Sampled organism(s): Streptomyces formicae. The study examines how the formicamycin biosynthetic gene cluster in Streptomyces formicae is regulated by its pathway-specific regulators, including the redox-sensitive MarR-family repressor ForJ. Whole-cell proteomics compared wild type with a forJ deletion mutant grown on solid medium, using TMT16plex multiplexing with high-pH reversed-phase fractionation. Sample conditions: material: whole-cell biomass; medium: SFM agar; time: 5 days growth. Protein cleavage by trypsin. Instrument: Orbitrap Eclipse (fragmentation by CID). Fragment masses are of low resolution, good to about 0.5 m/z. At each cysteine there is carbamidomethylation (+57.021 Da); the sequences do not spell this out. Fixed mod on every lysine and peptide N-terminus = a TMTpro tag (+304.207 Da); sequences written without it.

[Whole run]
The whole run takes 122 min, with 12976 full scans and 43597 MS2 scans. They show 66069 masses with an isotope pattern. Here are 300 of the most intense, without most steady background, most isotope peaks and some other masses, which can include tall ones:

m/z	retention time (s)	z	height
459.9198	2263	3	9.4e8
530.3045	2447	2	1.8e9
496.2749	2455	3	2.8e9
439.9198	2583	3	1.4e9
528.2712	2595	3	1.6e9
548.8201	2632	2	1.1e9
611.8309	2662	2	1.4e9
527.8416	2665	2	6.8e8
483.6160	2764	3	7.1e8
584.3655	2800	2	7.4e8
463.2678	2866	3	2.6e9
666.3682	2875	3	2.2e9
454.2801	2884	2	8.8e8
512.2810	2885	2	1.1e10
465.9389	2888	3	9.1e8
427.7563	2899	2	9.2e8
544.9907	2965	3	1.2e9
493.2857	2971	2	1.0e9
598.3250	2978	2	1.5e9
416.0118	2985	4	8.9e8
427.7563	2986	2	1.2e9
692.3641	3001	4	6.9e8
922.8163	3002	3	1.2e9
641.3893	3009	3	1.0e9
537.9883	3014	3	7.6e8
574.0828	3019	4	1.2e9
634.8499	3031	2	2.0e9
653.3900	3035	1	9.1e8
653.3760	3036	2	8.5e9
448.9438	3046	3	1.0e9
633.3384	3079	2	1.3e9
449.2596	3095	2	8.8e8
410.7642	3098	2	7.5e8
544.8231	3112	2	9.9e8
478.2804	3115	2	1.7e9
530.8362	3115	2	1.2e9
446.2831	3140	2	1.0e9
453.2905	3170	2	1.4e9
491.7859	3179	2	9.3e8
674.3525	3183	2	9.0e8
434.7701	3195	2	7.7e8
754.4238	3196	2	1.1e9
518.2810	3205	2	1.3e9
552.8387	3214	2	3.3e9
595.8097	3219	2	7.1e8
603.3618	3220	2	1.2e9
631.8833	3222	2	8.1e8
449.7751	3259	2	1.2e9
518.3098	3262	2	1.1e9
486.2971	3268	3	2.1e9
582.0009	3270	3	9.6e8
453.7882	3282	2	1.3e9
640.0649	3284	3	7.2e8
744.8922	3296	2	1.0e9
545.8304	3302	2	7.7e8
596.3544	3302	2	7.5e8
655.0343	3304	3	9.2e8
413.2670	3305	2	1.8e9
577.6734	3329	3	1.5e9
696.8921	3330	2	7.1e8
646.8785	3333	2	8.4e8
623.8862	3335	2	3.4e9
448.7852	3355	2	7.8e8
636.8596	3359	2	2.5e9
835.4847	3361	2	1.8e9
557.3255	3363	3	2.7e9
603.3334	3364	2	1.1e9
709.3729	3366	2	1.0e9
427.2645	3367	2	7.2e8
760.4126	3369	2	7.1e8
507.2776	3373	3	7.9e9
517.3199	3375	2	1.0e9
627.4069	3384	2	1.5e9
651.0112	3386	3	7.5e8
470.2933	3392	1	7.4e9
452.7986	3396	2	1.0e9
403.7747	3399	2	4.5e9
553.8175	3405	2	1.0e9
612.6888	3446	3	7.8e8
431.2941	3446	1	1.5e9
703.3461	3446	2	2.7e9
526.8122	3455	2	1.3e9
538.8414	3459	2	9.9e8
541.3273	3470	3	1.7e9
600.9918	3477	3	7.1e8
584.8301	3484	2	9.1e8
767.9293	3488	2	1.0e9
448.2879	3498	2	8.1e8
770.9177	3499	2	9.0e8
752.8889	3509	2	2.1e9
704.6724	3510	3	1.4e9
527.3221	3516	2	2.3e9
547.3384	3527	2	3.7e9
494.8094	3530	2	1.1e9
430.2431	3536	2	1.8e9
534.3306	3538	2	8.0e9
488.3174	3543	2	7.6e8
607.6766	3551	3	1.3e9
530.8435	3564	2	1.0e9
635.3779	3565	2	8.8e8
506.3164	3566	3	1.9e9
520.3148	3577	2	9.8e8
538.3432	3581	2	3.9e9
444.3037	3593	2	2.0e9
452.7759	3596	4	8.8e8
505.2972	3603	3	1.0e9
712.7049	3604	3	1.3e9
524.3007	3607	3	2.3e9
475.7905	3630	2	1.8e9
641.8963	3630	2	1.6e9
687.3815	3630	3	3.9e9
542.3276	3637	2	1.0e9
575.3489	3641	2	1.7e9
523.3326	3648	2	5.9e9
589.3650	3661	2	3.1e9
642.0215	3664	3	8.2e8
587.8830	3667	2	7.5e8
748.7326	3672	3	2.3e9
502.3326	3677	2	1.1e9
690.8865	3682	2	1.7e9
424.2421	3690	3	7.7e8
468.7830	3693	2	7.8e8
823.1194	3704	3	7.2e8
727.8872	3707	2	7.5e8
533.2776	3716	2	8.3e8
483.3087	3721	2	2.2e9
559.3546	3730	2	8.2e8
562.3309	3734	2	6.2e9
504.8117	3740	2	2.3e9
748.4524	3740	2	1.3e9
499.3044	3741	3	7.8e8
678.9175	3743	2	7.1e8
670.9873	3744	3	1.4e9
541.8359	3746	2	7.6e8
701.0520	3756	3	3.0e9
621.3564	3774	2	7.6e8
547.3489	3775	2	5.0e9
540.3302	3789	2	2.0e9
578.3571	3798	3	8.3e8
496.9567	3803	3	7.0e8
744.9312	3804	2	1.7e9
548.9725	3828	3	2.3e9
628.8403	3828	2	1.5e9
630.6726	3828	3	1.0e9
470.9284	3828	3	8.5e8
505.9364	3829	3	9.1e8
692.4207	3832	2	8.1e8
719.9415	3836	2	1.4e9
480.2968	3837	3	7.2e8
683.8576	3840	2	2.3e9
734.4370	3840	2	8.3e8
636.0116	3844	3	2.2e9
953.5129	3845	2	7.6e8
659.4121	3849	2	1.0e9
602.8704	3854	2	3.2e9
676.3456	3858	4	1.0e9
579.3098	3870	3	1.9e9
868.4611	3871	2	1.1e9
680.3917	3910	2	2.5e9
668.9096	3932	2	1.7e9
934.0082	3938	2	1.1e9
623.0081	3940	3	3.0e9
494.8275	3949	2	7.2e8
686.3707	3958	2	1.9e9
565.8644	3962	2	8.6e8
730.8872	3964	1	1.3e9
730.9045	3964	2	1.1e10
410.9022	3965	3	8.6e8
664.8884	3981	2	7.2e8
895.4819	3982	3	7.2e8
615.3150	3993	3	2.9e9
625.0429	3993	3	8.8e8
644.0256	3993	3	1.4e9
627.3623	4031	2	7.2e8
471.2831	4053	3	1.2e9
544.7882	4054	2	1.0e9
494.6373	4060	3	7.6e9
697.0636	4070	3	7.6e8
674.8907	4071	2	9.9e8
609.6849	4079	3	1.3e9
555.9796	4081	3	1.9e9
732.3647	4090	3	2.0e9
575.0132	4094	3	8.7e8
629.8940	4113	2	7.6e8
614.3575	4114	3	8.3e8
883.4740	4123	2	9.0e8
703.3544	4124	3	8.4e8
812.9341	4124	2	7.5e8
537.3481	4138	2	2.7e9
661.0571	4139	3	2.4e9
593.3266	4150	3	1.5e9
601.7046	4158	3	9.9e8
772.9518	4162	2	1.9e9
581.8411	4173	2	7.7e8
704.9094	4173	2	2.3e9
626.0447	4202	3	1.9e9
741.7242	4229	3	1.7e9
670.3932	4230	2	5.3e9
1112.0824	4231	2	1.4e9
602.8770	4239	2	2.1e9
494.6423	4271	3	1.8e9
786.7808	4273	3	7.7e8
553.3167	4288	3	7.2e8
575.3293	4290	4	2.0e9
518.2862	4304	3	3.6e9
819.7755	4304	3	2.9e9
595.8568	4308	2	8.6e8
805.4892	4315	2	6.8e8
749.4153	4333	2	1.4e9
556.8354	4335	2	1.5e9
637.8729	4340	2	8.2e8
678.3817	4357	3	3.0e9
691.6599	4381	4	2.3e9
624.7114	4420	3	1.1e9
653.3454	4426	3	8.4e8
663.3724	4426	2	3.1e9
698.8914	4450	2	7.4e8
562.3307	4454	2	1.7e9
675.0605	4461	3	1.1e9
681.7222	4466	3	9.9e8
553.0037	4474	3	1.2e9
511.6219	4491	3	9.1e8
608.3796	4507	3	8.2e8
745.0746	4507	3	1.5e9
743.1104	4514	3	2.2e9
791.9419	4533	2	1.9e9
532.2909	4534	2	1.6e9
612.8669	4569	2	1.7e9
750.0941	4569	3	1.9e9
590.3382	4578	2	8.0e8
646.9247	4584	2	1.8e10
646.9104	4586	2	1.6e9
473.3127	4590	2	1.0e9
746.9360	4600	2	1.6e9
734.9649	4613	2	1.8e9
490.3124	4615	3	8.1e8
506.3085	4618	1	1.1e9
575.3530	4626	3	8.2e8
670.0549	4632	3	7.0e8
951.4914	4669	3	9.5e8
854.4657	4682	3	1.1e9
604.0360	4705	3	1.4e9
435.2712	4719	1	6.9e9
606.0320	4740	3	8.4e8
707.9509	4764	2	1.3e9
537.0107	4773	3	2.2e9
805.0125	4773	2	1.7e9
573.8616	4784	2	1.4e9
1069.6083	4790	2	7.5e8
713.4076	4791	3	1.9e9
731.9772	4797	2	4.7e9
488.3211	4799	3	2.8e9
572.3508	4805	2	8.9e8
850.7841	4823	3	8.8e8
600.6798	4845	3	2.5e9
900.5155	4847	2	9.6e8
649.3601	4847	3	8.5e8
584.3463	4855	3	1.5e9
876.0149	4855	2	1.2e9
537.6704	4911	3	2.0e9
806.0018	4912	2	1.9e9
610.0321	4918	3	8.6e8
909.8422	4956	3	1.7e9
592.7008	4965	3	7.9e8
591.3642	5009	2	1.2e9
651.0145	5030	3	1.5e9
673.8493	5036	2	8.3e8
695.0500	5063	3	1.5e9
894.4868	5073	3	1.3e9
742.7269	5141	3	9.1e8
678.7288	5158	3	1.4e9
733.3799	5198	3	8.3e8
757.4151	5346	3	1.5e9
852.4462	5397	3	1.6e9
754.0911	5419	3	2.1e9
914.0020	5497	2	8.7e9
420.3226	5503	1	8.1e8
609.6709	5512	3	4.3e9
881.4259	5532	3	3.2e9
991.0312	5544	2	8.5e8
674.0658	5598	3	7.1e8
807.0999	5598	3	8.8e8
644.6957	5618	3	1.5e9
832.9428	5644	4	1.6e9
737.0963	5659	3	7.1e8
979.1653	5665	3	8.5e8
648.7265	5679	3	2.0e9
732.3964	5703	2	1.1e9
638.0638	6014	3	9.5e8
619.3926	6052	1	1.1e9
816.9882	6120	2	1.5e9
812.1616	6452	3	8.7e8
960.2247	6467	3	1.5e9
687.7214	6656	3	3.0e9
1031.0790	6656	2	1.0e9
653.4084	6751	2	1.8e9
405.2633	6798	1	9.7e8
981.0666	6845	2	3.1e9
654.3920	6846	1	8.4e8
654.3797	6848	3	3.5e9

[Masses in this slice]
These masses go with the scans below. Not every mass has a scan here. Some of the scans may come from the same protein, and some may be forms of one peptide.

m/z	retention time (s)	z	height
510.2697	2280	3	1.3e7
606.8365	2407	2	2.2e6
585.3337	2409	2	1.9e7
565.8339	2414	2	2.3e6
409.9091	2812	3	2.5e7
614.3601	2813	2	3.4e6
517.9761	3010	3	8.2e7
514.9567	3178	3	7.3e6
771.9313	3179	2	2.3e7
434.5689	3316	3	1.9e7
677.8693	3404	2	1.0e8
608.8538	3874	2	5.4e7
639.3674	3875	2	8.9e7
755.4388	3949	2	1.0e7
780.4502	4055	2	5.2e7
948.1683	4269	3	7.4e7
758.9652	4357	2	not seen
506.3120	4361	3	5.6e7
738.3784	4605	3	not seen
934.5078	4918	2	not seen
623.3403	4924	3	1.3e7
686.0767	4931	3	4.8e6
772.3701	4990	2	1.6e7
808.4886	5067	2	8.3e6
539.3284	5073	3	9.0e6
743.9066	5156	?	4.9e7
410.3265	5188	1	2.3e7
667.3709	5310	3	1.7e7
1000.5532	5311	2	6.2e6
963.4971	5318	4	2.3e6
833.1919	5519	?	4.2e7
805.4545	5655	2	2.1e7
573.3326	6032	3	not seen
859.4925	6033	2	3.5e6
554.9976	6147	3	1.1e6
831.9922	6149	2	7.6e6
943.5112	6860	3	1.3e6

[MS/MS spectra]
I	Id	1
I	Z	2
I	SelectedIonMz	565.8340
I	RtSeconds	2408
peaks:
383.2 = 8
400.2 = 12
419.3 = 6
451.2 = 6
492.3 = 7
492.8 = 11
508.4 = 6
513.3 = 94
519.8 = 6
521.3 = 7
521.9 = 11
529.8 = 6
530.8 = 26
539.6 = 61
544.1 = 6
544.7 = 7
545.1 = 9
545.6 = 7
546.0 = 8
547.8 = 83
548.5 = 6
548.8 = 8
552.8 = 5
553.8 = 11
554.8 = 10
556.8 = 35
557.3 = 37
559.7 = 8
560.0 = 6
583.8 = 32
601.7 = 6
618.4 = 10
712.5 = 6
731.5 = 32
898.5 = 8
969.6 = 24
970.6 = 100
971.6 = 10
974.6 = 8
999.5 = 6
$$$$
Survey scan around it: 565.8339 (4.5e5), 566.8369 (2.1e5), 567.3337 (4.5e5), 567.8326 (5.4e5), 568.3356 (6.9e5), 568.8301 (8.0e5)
Leading candidate: NAQIPAGR
Estimated probability: 35%
Alternatives: something unlisted (65%)
Interpreted peaks: y4-NH3 = 383.2, y4 = 400.2, b1 = 419.3, y5 = 513.3, p-H2O++ = 557.3, b3 = 618.4, y7 = 712.5, b4 = 731.5

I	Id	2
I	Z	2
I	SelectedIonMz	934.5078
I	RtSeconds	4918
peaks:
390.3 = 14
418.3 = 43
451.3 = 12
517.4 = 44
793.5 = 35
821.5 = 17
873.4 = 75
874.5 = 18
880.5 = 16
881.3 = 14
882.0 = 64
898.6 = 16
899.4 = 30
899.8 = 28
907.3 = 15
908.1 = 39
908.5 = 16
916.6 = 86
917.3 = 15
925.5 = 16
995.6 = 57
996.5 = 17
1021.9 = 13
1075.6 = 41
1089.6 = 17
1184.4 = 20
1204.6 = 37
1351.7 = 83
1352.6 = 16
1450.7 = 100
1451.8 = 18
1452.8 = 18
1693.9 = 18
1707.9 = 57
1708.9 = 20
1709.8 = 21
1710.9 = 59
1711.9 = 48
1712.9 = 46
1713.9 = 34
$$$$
Leading candidate: LVFESDLTNEAAVR
Estimated probability: 99%
Interpreted peaks: a1 = 390.3, b1 = 418.3, b2 = 517.4, b4 = 793.5, y8 = 873.4, y8 isotope = 874.5, b5 = 880.5, p-H2O++ = 925.5, b6 = 995.6, b6 isotope = 996.5, y10 = 1075.6, y11 = 1204.6, y12 = 1351.7, y12 isotope = 1352.6, y13 = 1450.7, y13 isotope = 1451.8, b10 = 1452.8, b13 = 1693.9

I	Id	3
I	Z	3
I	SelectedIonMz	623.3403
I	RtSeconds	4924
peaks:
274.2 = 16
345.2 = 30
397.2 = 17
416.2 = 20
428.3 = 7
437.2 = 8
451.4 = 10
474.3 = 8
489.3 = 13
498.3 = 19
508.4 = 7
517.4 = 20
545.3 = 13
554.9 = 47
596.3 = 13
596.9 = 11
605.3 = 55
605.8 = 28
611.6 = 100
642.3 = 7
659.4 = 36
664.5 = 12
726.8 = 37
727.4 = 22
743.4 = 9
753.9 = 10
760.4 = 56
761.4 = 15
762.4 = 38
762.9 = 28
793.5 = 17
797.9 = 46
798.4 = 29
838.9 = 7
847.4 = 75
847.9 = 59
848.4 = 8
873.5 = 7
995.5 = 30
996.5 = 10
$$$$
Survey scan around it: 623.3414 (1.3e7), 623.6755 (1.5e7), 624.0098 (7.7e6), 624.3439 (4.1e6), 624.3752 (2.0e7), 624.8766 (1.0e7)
Same neutral mass as scan 2, in a different charge state and at about the same time. The peaks in common include that scan's b2, b4, b6 and y8.
Leading candidate: LVFESDLTNEAAVR
Estimated probability: 99%
Interpreted peaks: y2 = 274.2, y3 = 345.2, b4++ = 397.2, y4 = 416.2, y8-H2O++ = 428.3, y8++ = 437.2, b6++ = 498.3, b2 = 517.4, y5 = 545.3, b7++ = 554.9, b8-H2O++ = 596.3, b8++ = 605.3, y6-NH3 = 642.3, y6 = 659.4, b3 = 664.5, b10++ = 726.8, y7-NH3 = 743.4, y7 = 760.4, y7 isotope = 761.4, b11++ = 762.4, b4 = 793.5, b12++ = 797.9, b13++ = 847.4, y8 = 873.5, b6 = 995.5, b6 isotope = 996.5

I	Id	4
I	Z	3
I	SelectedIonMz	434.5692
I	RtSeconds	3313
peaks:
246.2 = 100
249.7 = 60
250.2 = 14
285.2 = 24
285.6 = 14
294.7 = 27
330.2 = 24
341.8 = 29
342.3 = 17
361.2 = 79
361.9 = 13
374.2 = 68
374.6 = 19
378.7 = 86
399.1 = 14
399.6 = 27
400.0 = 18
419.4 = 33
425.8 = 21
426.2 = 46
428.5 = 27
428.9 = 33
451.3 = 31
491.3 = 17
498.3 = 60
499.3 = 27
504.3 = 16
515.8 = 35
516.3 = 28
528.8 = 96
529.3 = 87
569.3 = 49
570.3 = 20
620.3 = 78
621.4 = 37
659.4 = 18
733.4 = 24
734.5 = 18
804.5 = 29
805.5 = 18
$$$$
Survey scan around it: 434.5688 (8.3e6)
Leading candidate: WELAHDAR
Estimated probability: 99%
Interpreted peaks: y2 = 246.2, y4++ = 249.7, y5++ = 285.2, y6++ = 341.8, y3 = 361.2, p-H2O+++ = 428.9, b1 = 491.3, y4 = 498.3, y4 isotope = 499.3, b6++ = 528.8, y5 = 569.3, y5 isotope = 570.3, b2 = 620.3, b2 isotope = 621.4, b3 = 733.4, b4 = 804.5, b4 isotope = 805.5

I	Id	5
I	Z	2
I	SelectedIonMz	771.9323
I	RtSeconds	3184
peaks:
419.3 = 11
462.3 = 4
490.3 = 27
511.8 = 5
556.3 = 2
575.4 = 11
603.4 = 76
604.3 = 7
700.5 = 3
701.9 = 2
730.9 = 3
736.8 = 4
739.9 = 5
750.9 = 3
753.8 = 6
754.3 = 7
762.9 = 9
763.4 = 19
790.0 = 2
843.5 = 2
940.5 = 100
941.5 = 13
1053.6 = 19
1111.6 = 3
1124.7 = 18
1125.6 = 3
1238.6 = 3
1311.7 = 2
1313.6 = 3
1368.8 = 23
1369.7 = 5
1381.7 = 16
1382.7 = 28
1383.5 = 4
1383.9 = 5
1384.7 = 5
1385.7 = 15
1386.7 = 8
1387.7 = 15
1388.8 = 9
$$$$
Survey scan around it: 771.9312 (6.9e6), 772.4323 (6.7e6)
Leading candidate: NALPAPTAAAADR
Estimated probability: 99%
Interpreted peaks: b1 = 419.3, b2 = 490.3, y6-H2O = 556.3, a3 = 575.4, b3 = 603.4, b3 isotope = 604.3, b4 = 700.5, p-H2O++ = 762.9, y9 = 843.5, y10 = 940.5, y10 isotope = 941.5, y11 = 1053.6, b9 = 1111.6, y12 = 1124.7, y12 isotope = 1125.6, b12 = 1368.8, b12 isotope = 1369.7

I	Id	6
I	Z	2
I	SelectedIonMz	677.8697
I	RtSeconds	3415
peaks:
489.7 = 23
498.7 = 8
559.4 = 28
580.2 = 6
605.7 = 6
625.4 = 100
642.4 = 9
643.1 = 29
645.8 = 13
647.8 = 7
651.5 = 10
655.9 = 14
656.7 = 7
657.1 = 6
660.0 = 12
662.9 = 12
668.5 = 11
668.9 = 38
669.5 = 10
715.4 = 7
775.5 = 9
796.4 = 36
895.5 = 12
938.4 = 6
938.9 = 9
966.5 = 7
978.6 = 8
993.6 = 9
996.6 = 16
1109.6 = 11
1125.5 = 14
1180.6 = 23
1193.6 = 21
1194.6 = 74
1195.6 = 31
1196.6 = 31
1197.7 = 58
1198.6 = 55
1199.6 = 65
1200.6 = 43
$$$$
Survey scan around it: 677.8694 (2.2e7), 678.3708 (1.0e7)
Leading candidate: GSMSEVTLAR
Estimated probability: 99%
Interpreted peaks: y5 = 559.4, b3 = 580.2, p-H2O++ = 668.9, y7 = 775.5, b5 = 796.4, b6 = 895.5, b7-H2O = 978.6, y9 = 993.6, b7 = 996.6, b8 = 1109.6, b9 = 1180.6

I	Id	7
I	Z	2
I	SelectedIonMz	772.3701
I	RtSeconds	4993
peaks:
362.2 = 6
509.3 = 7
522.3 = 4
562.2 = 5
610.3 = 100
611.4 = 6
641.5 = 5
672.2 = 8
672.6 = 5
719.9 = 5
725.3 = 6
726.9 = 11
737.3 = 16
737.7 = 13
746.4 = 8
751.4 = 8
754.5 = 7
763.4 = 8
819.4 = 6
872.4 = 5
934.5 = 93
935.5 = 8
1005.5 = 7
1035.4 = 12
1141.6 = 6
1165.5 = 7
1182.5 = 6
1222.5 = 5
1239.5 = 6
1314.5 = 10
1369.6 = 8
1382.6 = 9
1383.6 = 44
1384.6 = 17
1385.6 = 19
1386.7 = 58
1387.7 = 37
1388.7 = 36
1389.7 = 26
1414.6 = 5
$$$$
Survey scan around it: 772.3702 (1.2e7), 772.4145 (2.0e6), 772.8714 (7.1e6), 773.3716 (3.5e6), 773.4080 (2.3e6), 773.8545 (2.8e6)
Leading candidate: GFYFDACGFR
Estimated probability: 99%
Interpreted peaks: b2 = 509.3, y4-NH3 = 522.3, y5 = 610.3, y5 isotope = 611.4, b3 = 672.2, y6 = 725.3, p-H2O++ = 763.4, b4 = 819.4, y7 = 872.4, b5 = 934.5, b5 isotope = 935.5, b6 = 1005.5, y8 = 1035.4, y9 = 1182.5, b8 = 1222.5, b9 = 1369.6

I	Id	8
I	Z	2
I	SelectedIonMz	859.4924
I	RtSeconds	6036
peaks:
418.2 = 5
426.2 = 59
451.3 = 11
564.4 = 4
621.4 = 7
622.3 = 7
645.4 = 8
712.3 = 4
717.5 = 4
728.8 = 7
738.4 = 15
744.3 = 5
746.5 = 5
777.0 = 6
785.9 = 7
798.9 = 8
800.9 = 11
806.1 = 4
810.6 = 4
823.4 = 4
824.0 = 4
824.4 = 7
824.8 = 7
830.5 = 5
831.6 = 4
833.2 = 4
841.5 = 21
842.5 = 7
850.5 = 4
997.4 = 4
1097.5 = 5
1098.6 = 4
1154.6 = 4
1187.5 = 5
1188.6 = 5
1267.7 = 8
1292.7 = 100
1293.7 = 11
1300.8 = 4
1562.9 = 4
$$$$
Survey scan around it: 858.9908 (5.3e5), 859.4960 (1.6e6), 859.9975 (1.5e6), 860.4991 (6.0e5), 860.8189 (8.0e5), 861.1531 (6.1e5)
Leading candidate: LIGELSLFDPGPR
Estimated probability: 50%
Alternatives: something unlisted (50%)
Interpreted peaks: b1 = 418.2, y4 = 426.2, b4 = 717.5, b5 = 830.5, p-H2O++ = 850.5, y11 = 1187.5, y11 isotope = 1188.6, b9 = 1292.7, b9 isotope = 1293.7

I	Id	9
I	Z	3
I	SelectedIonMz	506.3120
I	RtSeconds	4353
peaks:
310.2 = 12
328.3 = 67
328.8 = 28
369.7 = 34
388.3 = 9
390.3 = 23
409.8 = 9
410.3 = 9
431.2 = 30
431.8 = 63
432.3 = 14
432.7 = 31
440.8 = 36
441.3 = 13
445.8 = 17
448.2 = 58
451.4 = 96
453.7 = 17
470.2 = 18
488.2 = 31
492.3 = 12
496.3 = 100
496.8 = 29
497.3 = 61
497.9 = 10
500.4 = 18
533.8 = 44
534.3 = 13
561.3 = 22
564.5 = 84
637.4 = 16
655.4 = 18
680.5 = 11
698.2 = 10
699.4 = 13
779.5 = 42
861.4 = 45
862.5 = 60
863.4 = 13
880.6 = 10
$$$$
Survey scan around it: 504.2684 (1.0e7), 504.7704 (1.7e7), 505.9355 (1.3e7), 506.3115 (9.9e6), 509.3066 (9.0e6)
Leading candidate: LYVVTEGK
Estimated probability: 98%
Interpreted peaks: y4++ = 369.7, b4++ or a1 = 390.3, b5-H2O++ = 431.8, b5++ = 440.8, y1 = 451.4, b6-H2O++ = 496.3, p-H2O+++ = 500.4, b7++ = 533.8, y3 = 637.4, b3 = 680.5, b4 = 779.5, b5 = 880.6

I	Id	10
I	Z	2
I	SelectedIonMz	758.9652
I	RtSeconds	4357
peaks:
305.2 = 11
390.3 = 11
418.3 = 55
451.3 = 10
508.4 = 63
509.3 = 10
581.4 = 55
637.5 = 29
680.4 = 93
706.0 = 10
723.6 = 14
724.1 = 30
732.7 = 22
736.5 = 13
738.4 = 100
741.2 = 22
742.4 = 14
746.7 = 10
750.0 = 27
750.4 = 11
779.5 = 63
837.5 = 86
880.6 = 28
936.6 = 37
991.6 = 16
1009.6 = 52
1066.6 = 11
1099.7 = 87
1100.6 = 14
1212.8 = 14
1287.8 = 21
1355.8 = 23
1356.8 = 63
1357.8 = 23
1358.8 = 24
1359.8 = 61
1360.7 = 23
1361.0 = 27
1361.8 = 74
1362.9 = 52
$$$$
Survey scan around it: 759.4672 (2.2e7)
Same neutral mass as scan 9, in a different charge state and at about the same time. Recurring here: that scan's b3, b4, b5, y1 and y3.
Leading candidate: LYVVTEGK
Estimated probability: 99%
Interpreted peaks: a1 = 390.3, b1 = 418.3, y1 = 451.3, y2 = 508.4, y2 isotope = 509.3, b2 = 581.4, y3 = 637.5, b3 = 680.4, y4 = 738.4, p-H2O++ = 750.0, b4 = 779.5, y5 = 837.5, b5 = 880.6, y6 = 936.6, b6-H2O = 991.6, b6 = 1009.6, b7 = 1066.6, y7 = 1099.7, y7 isotope = 1100.6

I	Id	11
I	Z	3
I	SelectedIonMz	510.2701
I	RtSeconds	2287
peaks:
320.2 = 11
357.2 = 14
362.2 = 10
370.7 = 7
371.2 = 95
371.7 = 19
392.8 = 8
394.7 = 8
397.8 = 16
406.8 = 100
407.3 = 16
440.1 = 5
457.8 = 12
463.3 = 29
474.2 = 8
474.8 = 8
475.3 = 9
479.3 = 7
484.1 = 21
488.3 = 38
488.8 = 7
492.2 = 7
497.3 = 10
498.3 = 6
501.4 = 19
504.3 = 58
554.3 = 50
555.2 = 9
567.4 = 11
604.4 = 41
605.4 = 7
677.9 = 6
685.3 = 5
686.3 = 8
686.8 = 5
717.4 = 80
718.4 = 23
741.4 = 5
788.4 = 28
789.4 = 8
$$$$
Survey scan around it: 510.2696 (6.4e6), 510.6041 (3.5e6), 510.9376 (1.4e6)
Leading candidate: ALDHAYGGGHAR
Estimated probability: 99%
Interpreted peaks: b4++ = 371.2, y8++ = 394.7, b5++ = 406.8, y4 = 440.1, y9++ = 463.3, b6++ = 488.3, y5 = 497.3, p-H2O+++ = 504.3, y6 = 554.3, y6 isotope = 555.2, b3 = 604.4, b3 isotope = 605.4, b11++ = 677.9, y7 = 717.4, y7 isotope = 718.4, b4 = 741.4, y8 = 788.4, y8 isotope = 789.4

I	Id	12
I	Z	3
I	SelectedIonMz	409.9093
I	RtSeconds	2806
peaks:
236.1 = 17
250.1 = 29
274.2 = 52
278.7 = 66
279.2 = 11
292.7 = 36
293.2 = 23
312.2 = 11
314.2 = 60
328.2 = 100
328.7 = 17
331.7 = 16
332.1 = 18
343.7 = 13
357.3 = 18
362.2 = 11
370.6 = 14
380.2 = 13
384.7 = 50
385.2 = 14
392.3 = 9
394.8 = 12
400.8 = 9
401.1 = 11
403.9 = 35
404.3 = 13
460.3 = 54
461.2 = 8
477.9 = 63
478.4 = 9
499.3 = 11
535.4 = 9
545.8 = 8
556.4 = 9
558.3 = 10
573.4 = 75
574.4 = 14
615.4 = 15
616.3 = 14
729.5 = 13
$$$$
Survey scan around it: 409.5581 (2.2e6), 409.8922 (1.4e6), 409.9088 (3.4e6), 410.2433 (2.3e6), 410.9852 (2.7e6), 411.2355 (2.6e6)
Leading candidate: GHGVLGEVR
Estimated probability: 99%
Interpreted peaks: b2++ = 250.1, y2 = 274.2, b3++ = 278.7, b4++ = 328.2, b1 = 362.2, b5++ = 384.7, p-H2O+++ = 403.9, y4 = 460.3, y4 isotope = 461.2, b7++ = 477.9, b2 = 499.3, b3 = 556.4, y5 = 573.4, y5 isotope = 574.4, y7 = 729.5

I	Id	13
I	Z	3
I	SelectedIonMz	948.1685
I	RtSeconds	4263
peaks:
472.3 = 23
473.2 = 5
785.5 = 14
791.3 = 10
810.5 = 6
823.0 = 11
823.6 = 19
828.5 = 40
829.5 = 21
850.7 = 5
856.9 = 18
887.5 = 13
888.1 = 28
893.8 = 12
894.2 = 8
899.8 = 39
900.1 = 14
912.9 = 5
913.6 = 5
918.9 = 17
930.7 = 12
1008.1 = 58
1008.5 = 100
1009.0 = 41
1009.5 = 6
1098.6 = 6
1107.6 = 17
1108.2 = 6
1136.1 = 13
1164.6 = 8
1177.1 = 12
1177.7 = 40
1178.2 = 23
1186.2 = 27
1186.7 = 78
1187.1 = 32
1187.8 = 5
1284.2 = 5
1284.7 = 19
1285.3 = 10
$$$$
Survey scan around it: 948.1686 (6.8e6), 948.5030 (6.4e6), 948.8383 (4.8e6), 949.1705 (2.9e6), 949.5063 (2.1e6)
Leading candidate: RVVYLVTGEHADEIQPTGTPVEGA
Estimated probability: 90%
Interpreted peaks: y5 = 472.3, y5 isotope = 473.2, b19+++ = 791.3, y9-H2O = 810.5, b12++ = 823.0, y9 = 828.5, y9 isotope = 829.5, b13++ = 887.5, b22+++ = 899.8, b15++ = 1008.5, b18++ = 1136.1, b19-H2O++ = 1177.1, b19++ = 1186.2, b21++ = 1284.2

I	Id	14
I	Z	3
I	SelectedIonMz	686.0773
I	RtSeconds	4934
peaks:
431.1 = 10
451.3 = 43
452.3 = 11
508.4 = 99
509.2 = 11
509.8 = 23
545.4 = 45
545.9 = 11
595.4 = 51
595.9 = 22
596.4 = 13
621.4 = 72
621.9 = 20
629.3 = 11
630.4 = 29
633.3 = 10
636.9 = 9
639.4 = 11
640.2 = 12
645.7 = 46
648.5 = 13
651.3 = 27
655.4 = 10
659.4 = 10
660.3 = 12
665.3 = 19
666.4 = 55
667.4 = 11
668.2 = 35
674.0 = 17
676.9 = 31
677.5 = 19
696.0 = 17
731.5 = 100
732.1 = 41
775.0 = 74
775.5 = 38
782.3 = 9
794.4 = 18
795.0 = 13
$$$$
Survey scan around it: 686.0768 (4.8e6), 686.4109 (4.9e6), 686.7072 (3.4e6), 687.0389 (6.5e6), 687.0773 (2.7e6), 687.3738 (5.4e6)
Leading candidate: TLGTEIVATSIASGK
Estimated probability: 90%
Interpreted peaks: y1 = 451.3, y1 isotope = 452.3, y2 = 508.4, y2 isotope = 509.2, b7++ = 509.8, b8++ = 545.4, y3 = 595.4, b9++ = 595.9, b10++ = 639.4, y4-H2O = 648.5, b4-H2O = 659.4, y4 = 666.4, y4 isotope = 667.4, b4 = 677.5, b11++ = 696.0, b12++ = 731.5, b13++ = 775.0

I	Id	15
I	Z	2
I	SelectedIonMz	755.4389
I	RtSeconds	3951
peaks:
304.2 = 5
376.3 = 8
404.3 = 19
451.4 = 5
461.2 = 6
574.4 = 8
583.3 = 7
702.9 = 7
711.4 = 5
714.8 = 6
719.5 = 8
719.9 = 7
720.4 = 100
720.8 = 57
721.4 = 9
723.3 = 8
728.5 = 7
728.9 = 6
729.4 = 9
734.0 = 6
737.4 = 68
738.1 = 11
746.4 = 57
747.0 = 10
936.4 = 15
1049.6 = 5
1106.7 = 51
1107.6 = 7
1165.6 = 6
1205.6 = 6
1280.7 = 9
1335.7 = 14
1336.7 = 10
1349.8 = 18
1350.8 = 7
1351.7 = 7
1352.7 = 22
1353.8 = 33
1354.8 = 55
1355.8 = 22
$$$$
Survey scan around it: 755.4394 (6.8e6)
Leading candidate: VGLGGYSQVVAR
Estimated probability: 85%
Alternatives: something unlisted (15%)
Interpreted peaks: a1 = 376.3, b1 = 404.3, b2 = 461.2, b3 = 574.4, p-H2O++ = 746.4, y9 = 936.4, y11 = 1106.7, y11 isotope = 1107.6, b9 = 1165.6, b11 = 1335.7, b11 isotope = 1336.7

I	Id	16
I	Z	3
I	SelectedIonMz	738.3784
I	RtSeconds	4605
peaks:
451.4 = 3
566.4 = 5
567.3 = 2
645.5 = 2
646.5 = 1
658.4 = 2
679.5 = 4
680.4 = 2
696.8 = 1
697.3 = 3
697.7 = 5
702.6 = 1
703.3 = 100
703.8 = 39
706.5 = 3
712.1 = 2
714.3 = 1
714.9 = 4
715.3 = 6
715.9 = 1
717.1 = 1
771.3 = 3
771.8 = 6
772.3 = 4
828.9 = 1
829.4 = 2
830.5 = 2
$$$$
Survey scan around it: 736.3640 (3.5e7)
Leading candidate: none found

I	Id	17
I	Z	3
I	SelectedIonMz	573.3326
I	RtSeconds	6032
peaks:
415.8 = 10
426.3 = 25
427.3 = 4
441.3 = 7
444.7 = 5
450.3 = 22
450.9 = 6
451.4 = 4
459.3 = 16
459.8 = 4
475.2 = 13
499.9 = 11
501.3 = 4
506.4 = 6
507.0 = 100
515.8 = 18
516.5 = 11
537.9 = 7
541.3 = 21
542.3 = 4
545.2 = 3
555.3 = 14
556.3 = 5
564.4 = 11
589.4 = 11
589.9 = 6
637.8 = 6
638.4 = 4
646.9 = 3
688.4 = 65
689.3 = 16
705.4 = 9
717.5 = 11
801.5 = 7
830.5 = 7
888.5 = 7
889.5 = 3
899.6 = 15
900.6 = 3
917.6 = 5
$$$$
Leading candidate: LIGELSLFDPGPR
Estimated probability: 99%
Interpreted peaks: b5++ = 415.8, y4 = 426.3, y4 isotope = 427.3, y8++ = 444.7, b6-H2O++ = 450.3, b6++ = 459.3, y9++ = 501.3, b7-H2O++ = 507.0, b7++ = 515.8, y5 = 541.3, y5 isotope = 542.3, b8++ = 589.4, b9++ = 646.9, y6 = 688.4, y6 isotope = 689.3, b4 = 717.5, y7 = 801.5, b5 = 830.5, y8 = 888.5, y8 isotope = 889.5, b6-H2O = 899.6, b6-H2O isotope = 900.6, b6 = 917.6

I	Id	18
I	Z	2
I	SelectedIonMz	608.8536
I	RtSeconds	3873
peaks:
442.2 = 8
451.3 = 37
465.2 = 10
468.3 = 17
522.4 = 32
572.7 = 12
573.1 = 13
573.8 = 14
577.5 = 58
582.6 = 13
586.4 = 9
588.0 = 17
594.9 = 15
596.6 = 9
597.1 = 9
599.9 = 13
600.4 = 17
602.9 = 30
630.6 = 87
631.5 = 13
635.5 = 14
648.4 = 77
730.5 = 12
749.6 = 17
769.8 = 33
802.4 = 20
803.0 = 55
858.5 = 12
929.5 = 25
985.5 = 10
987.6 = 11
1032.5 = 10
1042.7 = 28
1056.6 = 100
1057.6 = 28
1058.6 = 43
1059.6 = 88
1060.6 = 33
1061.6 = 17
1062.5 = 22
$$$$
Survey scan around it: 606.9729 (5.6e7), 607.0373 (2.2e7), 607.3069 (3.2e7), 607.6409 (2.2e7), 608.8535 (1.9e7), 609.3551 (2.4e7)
Leading candidate: YYVQALR
Estimated probability: 90%
Interpreted peaks: b1 = 468.3, y5 = 586.4, p-H2O++ = 599.9, b3 = 730.5, y6 = 749.6, b4 = 858.5, b5 = 929.5, b6 = 1042.7

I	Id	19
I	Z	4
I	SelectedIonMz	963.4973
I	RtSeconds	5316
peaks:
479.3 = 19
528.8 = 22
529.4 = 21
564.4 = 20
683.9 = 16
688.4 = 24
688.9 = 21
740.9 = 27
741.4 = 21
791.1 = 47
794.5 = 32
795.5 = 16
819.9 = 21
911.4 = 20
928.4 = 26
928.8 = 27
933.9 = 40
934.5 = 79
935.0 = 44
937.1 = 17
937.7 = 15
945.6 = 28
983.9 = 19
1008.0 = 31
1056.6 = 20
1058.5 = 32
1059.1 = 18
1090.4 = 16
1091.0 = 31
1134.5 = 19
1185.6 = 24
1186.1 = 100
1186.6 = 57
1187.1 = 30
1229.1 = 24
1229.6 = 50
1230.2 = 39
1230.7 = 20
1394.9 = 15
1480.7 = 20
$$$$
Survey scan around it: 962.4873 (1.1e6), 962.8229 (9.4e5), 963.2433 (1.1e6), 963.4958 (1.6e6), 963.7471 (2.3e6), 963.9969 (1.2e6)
Leading candidate: NVYIYVSSYSPSATFPDCQPPHDGISVIK isolated at M+1
Estimated probability: 85%
Alternatives: something unlisted (15%)
Interpreted peaks: b5++ = 479.3, b6++ = 528.8, y2 = 564.4, y10++ = 683.9, b10++ = 740.9, y19+++ = 791.1, b4 = 794.5, b4 isotope = 795.5, y20+++ = 819.9, y14++ = 933.9, y15++ = 1008.0, b6 = 1056.6, y16++ = 1058.5, y19++ = 1186.1, y20++ = 1229.1, b10 = 1480.7

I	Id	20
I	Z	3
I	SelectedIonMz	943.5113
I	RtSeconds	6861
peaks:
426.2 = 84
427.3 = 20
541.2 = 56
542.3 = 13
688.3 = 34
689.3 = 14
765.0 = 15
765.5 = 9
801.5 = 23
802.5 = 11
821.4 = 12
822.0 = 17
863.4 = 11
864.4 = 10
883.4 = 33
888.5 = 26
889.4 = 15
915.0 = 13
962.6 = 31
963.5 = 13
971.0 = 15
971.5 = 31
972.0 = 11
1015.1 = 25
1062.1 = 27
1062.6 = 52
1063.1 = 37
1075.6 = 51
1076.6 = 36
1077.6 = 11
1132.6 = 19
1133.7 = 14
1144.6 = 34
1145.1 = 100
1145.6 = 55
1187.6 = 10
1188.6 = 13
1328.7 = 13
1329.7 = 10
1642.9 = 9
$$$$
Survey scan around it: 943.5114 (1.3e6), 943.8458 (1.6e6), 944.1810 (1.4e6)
Compared with scan 17, the neutral mass is about 1110.54 Da heavier. Shared peaks include scan 17's y4, y5, y6, y7 and y8. Moved by the same mass, divided by the ion's charge: scan 17's b5++ to 971.5 (b16++ here), b8++ to 1145.1 (b19++ here).
Leading candidate: ENMLAVLGPGELIGELSLFDPGPR
Estimated probability: 90%
Interpreted peaks: y4 = 426.2, y4 isotope = 427.3, y5 = 541.2, y5 isotope = 542.3, y6 = 688.3, y6 isotope = 689.3, b12++ = 765.0, y7 = 801.5, y7 isotope = 802.5, b13++ = 821.4, b5 = 863.4, y8 = 888.5, y8 isotope = 889.4, b6 = 962.6, b6 isotope = 963.5, b16++ = 971.5, b18-H2O++ = 1062.1, b7 or y21++ = 1075.6, b8 = 1132.6, b8 isotope = 1133.7, b19++ = 1145.1, y11 = 1187.6

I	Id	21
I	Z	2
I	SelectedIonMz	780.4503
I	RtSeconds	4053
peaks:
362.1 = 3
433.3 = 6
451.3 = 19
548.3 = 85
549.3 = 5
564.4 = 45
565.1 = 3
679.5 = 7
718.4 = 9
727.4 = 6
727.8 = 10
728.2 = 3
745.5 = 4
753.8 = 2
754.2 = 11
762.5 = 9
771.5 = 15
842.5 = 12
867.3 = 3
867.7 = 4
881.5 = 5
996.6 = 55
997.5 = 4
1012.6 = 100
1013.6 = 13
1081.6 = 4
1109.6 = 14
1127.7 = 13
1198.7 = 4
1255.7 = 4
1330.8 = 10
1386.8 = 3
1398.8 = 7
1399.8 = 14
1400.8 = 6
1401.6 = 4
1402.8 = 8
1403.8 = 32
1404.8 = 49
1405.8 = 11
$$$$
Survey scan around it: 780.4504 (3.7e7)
Leading candidate: GAN(+0.98)GIYDIK
Estimated probability: 99%
Interpreted peaks: b1 = 362.1, y1 = 451.3, b3 = 548.3, b3 isotope = 549.3, y2 = 564.4, y3 = 679.5, b5 = 718.4, p-H2O++ = 771.5, y4 = 842.5, b6 = 881.5, b7 = 996.6, b7 isotope = 997.5, y6 = 1012.6, y6 isotope = 1013.6, a8 = 1081.6, b8 = 1109.6, y7 = 1127.7, y8 = 1198.7

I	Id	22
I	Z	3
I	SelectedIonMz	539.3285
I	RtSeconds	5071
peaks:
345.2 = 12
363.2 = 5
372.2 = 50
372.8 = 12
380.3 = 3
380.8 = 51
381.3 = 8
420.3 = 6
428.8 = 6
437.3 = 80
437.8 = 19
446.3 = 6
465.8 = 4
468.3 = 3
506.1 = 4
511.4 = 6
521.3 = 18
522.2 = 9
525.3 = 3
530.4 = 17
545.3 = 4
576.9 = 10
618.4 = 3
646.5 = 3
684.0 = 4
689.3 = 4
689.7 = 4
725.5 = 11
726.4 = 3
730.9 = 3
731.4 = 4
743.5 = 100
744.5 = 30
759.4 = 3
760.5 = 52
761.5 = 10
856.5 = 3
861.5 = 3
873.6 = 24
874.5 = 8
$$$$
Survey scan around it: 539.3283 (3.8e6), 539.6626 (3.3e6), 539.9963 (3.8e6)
Leading candidate: ELAAALPTVTLGR
Estimated probability: 99%
Interpreted peaks: y3 = 345.2, y7++ = 372.2, b5++ = 380.8, b6++ = 437.3, y4 = 446.3, b2-NH3 = 530.4, y5 = 545.3, b9-H2O++ = 576.9, b3 = 618.4, y6 = 646.5, b11-H2O++ = 684.0, b4 = 689.3, y7 = 743.5, y7 isotope = 744.5, b5 = 760.5, b5 isotope = 761.5, y8 = 856.5, b6 = 873.6, b6 isotope = 874.5

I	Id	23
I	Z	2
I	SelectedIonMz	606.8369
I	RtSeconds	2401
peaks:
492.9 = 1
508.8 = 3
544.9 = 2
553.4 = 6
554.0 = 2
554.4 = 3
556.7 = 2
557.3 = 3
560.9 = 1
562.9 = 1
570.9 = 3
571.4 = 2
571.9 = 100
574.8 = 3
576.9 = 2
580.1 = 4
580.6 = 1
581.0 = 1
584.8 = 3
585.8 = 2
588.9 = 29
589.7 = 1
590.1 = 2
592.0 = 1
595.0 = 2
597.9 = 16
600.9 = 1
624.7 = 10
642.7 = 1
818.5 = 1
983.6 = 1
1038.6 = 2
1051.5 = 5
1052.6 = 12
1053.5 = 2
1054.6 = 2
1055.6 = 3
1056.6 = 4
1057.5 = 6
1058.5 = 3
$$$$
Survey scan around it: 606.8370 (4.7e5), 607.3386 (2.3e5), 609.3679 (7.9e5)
Leading candidate: not identified

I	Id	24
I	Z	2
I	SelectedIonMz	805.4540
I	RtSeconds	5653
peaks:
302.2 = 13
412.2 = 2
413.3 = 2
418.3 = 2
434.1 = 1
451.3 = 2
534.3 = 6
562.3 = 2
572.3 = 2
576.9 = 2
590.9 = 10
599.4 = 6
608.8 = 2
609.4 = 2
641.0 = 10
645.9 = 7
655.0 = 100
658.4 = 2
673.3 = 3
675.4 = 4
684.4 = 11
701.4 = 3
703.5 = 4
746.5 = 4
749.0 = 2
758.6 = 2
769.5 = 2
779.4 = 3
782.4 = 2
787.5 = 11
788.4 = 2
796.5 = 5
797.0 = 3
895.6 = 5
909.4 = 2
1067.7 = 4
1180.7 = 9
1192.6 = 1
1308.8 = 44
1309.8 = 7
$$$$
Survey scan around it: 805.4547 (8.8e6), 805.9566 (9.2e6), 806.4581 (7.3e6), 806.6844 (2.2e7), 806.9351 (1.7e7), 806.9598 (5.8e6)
Leading candidate: LLGLGHGDLQPW
Estimated probability: 99%
Interpreted peaks: y2 = 302.2, b1 = 418.3, b8++ = 534.3, b9++ = 590.9, b10++ = 655.0, y5 = 658.4, b4 = 701.4, b11++ = 703.5, b5 = 758.6, p-H2O++ = 796.5, b6 = 895.6, b8 = 1067.7, b9 = 1180.7, b10 = 1308.8, b10 isotope = 1309.8

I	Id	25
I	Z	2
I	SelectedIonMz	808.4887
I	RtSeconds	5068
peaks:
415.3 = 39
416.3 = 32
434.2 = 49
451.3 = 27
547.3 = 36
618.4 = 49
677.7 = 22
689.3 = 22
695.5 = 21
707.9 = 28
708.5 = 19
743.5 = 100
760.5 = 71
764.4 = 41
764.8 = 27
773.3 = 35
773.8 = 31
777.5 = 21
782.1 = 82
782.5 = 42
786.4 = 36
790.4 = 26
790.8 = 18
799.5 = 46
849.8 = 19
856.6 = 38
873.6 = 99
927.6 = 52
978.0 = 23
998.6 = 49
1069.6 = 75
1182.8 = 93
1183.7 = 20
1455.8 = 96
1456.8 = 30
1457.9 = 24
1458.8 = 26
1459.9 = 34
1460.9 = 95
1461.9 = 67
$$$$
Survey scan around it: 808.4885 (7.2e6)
Same neutral mass as scan 22, at another charge and at about the same time. The peaks in common include scan 22's b3, b4, b5, b6, y7 and y8.
Leading candidate: ELAAALPTVTLGR
Estimated probability: 99%
Interpreted peaks: b1 = 434.2, b2 = 547.3, b3 = 618.4, b4 = 689.3, y7 = 743.5, b5 = 760.5, p-H2O++ = 799.5, y8 = 856.6, b6 = 873.6, y9 = 927.6, y10 = 998.6, y11 = 1069.6, y12 = 1182.8, y12 isotope = 1183.7

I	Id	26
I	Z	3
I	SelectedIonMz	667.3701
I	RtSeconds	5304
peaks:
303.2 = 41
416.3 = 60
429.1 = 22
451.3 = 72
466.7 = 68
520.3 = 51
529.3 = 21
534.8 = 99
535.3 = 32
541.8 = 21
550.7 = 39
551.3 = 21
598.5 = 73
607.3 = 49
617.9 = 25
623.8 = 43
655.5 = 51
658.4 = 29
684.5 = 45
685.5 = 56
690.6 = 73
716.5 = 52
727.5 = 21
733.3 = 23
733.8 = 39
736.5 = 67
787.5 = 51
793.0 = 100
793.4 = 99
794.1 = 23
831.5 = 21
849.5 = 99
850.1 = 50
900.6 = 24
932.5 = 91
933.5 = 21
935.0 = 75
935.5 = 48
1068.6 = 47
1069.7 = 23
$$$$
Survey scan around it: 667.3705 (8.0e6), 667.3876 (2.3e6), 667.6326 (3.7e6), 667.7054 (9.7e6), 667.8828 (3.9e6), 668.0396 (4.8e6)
Leading candidate: GSAPVDTPALEELLQR
Estimated probability: 99%
Interpreted peaks: y2 = 303.2, y3 = 416.3, b3 = 520.3, y4 = 529.3, y9++ = 534.8, b9-H2O++ = 541.8, b9++ = 550.7, b10-H2O++ = 598.5, b10++ = 607.3, y5 = 658.4, b5 = 716.5, b12-H2O++ = 727.5, b12++ = 736.5, y6 = 787.5, b13++ = 793.0, b6 = 831.5, b14++ = 849.5, y7 = 900.6, b7 = 932.5, b7 isotope = 933.5, y9 = 1068.6, y9 isotope = 1069.7

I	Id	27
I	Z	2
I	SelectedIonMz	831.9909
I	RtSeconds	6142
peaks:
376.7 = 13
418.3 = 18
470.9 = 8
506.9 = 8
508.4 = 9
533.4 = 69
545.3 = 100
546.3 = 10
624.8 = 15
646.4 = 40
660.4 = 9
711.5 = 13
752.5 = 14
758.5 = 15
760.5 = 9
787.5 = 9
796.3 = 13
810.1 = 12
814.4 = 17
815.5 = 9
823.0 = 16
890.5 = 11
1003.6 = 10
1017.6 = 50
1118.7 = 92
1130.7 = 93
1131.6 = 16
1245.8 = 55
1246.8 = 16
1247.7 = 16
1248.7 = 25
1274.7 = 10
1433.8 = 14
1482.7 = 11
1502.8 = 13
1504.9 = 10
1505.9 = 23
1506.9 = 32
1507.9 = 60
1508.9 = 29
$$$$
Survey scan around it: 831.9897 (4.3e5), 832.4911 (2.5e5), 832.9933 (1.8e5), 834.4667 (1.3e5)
Leading candidate: IDLPFIDGVTLR
Estimated probability: 99%
Interpreted peaks: b1 = 418.3, b2 = 533.4, y5 = 545.3, y5 isotope = 546.3, b3 = 646.4, y6 = 660.4, p-H2O++ = 823.0, b5 = 890.5, b6 = 1003.6, y9 = 1017.6, b7 = 1118.7, y10 = 1130.7, y10 isotope = 1131.6, y11 = 1245.8, y11 isotope = 1246.8, b9 = 1274.7

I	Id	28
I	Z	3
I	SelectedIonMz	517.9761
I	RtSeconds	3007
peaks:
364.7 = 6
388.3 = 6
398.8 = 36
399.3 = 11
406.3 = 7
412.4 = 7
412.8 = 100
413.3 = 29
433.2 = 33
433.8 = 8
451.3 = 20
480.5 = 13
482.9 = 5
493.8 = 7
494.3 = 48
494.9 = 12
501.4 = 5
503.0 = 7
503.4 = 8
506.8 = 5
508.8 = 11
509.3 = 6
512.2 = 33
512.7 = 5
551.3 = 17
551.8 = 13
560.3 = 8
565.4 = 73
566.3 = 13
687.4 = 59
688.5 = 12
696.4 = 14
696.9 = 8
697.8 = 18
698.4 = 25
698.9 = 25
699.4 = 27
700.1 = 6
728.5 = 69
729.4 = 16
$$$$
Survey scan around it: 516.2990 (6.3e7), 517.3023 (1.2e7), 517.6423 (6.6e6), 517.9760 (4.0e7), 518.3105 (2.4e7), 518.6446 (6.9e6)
Leading candidate: TLPAHYNK
Estimated probability: 99%
Interpreted peaks: y3++ = 364.7, b1 = 406.3, b5++ = 412.8, y4++ or y1-H2O = 433.2, y1 = 451.3, b6++ = 494.3, b2-H2O = 501.4, p-H2O+++ = 512.2, b7++ = 551.3, y2 = 565.4, y2 isotope = 566.3, b4 = 687.4, b4 isotope = 688.5, y3 = 728.5, y3 isotope = 729.4

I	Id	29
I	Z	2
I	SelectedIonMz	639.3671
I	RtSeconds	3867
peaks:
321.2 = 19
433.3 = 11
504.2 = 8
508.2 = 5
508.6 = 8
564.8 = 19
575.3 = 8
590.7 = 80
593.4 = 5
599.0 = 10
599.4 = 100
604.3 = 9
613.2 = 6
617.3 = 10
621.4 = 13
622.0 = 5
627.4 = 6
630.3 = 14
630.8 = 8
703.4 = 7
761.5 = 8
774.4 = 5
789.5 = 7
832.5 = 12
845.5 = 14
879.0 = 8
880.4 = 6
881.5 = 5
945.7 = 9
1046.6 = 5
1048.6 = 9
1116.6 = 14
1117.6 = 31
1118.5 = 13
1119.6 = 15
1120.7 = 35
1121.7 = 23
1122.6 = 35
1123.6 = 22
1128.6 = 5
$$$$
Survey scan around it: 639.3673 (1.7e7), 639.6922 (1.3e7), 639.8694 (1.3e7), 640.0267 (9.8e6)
Leading candidate: QAAWALTGR
Estimated probability: 90%
Interpreted peaks: b1 = 433.3, b2 = 504.2, b3 = 575.3, p-H2O++ = 630.3, y6 = 703.4, b4 = 761.5, y7 = 774.4, b5 = 832.5, y8 = 845.5, b6 = 945.7, b7 = 1046.6

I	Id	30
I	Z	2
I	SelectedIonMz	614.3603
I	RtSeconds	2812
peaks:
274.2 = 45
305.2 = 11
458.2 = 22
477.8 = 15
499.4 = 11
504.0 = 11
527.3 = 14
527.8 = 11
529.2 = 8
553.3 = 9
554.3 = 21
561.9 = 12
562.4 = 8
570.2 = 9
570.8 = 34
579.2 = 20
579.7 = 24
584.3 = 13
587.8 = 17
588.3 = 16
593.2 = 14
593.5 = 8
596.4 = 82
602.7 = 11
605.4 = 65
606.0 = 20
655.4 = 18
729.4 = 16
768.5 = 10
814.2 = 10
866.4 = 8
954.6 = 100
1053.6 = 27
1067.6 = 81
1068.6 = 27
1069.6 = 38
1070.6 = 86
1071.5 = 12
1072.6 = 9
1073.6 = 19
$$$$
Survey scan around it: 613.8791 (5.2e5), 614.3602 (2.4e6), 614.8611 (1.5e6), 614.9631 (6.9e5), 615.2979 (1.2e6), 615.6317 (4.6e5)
The same neutral mass as scan 12, in a different charge state and at about the same time. Recurring here: scan 12's b2, b7++, y2 and y7.
Leading candidate: GHGVLGEVR
Estimated probability: 99%
Interpreted peaks: y2 = 274.2, b7++ = 477.8, b2 = 499.4, b8++ = 527.3, p-H2O++ = 605.4, b4 = 655.4, y7 = 729.4, b5 = 768.5, y8 = 866.4, b7 = 954.6, b8 = 1053.6

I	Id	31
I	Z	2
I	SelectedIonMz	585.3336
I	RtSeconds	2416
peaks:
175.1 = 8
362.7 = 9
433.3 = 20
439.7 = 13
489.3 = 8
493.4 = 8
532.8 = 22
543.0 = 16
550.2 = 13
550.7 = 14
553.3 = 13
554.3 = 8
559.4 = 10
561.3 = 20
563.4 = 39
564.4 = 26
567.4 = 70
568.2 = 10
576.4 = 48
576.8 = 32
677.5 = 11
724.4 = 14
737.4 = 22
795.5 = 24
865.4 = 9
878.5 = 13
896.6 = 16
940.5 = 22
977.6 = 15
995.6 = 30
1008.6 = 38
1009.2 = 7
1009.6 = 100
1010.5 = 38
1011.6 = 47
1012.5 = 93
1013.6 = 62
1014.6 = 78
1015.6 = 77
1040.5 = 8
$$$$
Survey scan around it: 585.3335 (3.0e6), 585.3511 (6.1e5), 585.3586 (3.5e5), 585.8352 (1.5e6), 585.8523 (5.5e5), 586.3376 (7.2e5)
Leading candidate: QQYATVR
Estimated probability: 99%
Interpreted peaks: y1 = 175.1, b1 = 433.3, b2 = 561.3, p-H2O++ = 576.4, b3 = 724.4, y6 = 737.4, b4 = 795.5, b5-H2O = 878.5, b5 = 896.6, b6-H2O = 977.6, b6 = 995.6

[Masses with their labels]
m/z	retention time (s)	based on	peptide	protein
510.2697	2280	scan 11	ALDHAYGGGHAR	Putative membrane protein (A0A291Q6T7)
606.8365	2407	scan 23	unassigned	-
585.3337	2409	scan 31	QQYATVR	Xylulose kinase (A0A291Q752)
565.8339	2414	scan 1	NAQIPAGR (only a guess)	Dehydrogenases with different specificities (Related to short-chain alcohol dehydrogenases) (A0A291Q1V3), if the peptide is right
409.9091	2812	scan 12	GHGVLGEVR	Putative membrane protein (A0A291Q6T7)
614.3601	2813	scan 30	GHGVLGEVR	Putative membrane protein (A0A291Q6T7)
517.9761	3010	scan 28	TLPAHYNK	Alkaline phosphatase (A0A291Q712)
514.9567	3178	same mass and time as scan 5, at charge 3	NALPAPTAAAADR	Siderophore biosynthesis non-ribosomal peptide synthetase modules, Bacillibactin synthetase component F (A0A291Q0R2)
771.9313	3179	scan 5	NALPAPTAAAADR	Siderophore biosynthesis non-ribosomal peptide synthetase modules, Bacillibactin synthetase component F (A0A291Q0R2)
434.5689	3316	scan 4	WELAHDAR	Alkaline phosphatase (A0A291Q712)
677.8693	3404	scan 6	GSMSEVTLAR	CRP-like cAMP-activated global transcriptional regulator (A0A291QCY0)
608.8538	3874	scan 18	YYVQALR	Putative membrane protein (A0A291Q6T7)
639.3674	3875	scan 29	QAAWALTGR	Xylulose kinase (A0A291Q752)
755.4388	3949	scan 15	VGLGGYSQVVAR	Transcriptional regulator, TetR family (A0A291QFK6)
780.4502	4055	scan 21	GAN(+0.98)GIYDIK	Putative secreted protein (A0A291Q380)
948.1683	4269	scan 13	RVVYLVTGEHADEIQPTGTPVEGA	Phosphate-specific transport system accessory protein PhoU (A0A291QB74)
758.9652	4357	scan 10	LYVVTEGK	CRP-like cAMP-activated global transcriptional regulator (A0A291QCY0)
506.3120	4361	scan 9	LYVVTEGK	CRP-like cAMP-activated global transcriptional regulator (A0A291QCY0)
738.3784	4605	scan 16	unassigned	-
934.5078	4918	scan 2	LVFESDLTNEAAVR	Transcriptional regulator, TetR family (A0A291QFK6)
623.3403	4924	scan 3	LVFESDLTNEAAVR	Transcriptional regulator, TetR family (A0A291QFK6)
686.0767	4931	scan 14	TLGTEIVATSIASGK	Alkaline phosphatase (A0A291Q712)
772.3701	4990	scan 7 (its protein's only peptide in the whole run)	GFYFDACGFR	Histone acetyltransferase HPA2-related acetyltransferase (A0A291QE92) (rests on one peptide)
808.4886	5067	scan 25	ELAAALPTVTLGR	Maltokinase (A0A291QGM6)
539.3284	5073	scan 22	ELAAALPTVTLGR	Maltokinase (A0A291QGM6)
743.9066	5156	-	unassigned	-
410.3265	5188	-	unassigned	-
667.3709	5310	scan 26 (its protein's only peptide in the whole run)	GSAPVDTPALEELLQR	Acyl-CoA synthetase (NDP forming) (A0A291QHK5) (rests on one peptide)
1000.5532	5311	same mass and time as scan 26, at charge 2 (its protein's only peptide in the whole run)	GSAPVDTPALEELLQR	Acyl-CoA synthetase (NDP forming) (A0A291QHK5) (rests on one peptide)
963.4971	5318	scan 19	NVYIYVSSYSPSATFPDCQPPHDGISVIK isolated at M+1	Putative secreted protein (A0A291Q380)
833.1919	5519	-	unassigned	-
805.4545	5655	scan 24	LLGLGHGDLQPW	CRP-like cAMP-activated global transcriptional regulator (A0A291QCY0)
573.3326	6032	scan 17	LIGELSLFDPGPR	CRP-like cAMP-activated global transcriptional regulator (A0A291QCY0)
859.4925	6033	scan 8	LIGELSLFDPGPR (only a guess)	CRP-like cAMP-activated global transcriptional regulator (A0A291QCY0), if the peptide is right
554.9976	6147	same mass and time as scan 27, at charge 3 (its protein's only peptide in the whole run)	IDLPFIDGVTLR	Uncharacterized protein (A0A291QNK3) (rests on one peptide)
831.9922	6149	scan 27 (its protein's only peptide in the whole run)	IDLPFIDGVTLR	Uncharacterized protein (A0A291QNK3) (rests on one peptide)
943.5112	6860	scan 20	ENMLAVLGPGELIGELSLFDPGPR	CRP-like cAMP-activated global transcriptional regulator (A0A291QCY0)

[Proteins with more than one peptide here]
- Scans 2, 3 and 15: 2 peptides of Transcriptional regulator, TetR family (KY5_5278c, A0A291QFK6). These scans cover residues 118-131 and 165-176 of its 217 residues.
- Scans 4, 14 and 28: 3 peptides of Alkaline phosphatase (KY5_2288c, A0A291Q712). These scans cover residues 101-108, 224-231 and 457-471 of its 544 residues.
- Scans 6, 9, 10, 17, 20 and 24: 5 peptides of CRP-like cAMP-activated global transcriptional regulator (KY5_4339c, A0A291QCY0). These scans cover residues 24-33, 47-54, 66-89 and 101-112 of its 224 residues. Scan 8 may belong here too.
- Scans 11, 12, 18 and 30: 3 peptides of Putative membrane protein (KY5_2179c, A0A291Q6T7). These scans cover residues 201-212, 266-272 and 333-341 of its 481 residues.
- Scans 19 and 21: 2 peptides of Putative secreted protein (KY5_0950c, A0A291Q380). These scans cover residues 207-235 and 359-367 of its 500 residues.
- Scans 29 and 31: 2 peptides of Xylulose kinase (KY5_2521, A0A291Q752). These scans cover residues 426-434 and 460-466 of its 479 residues.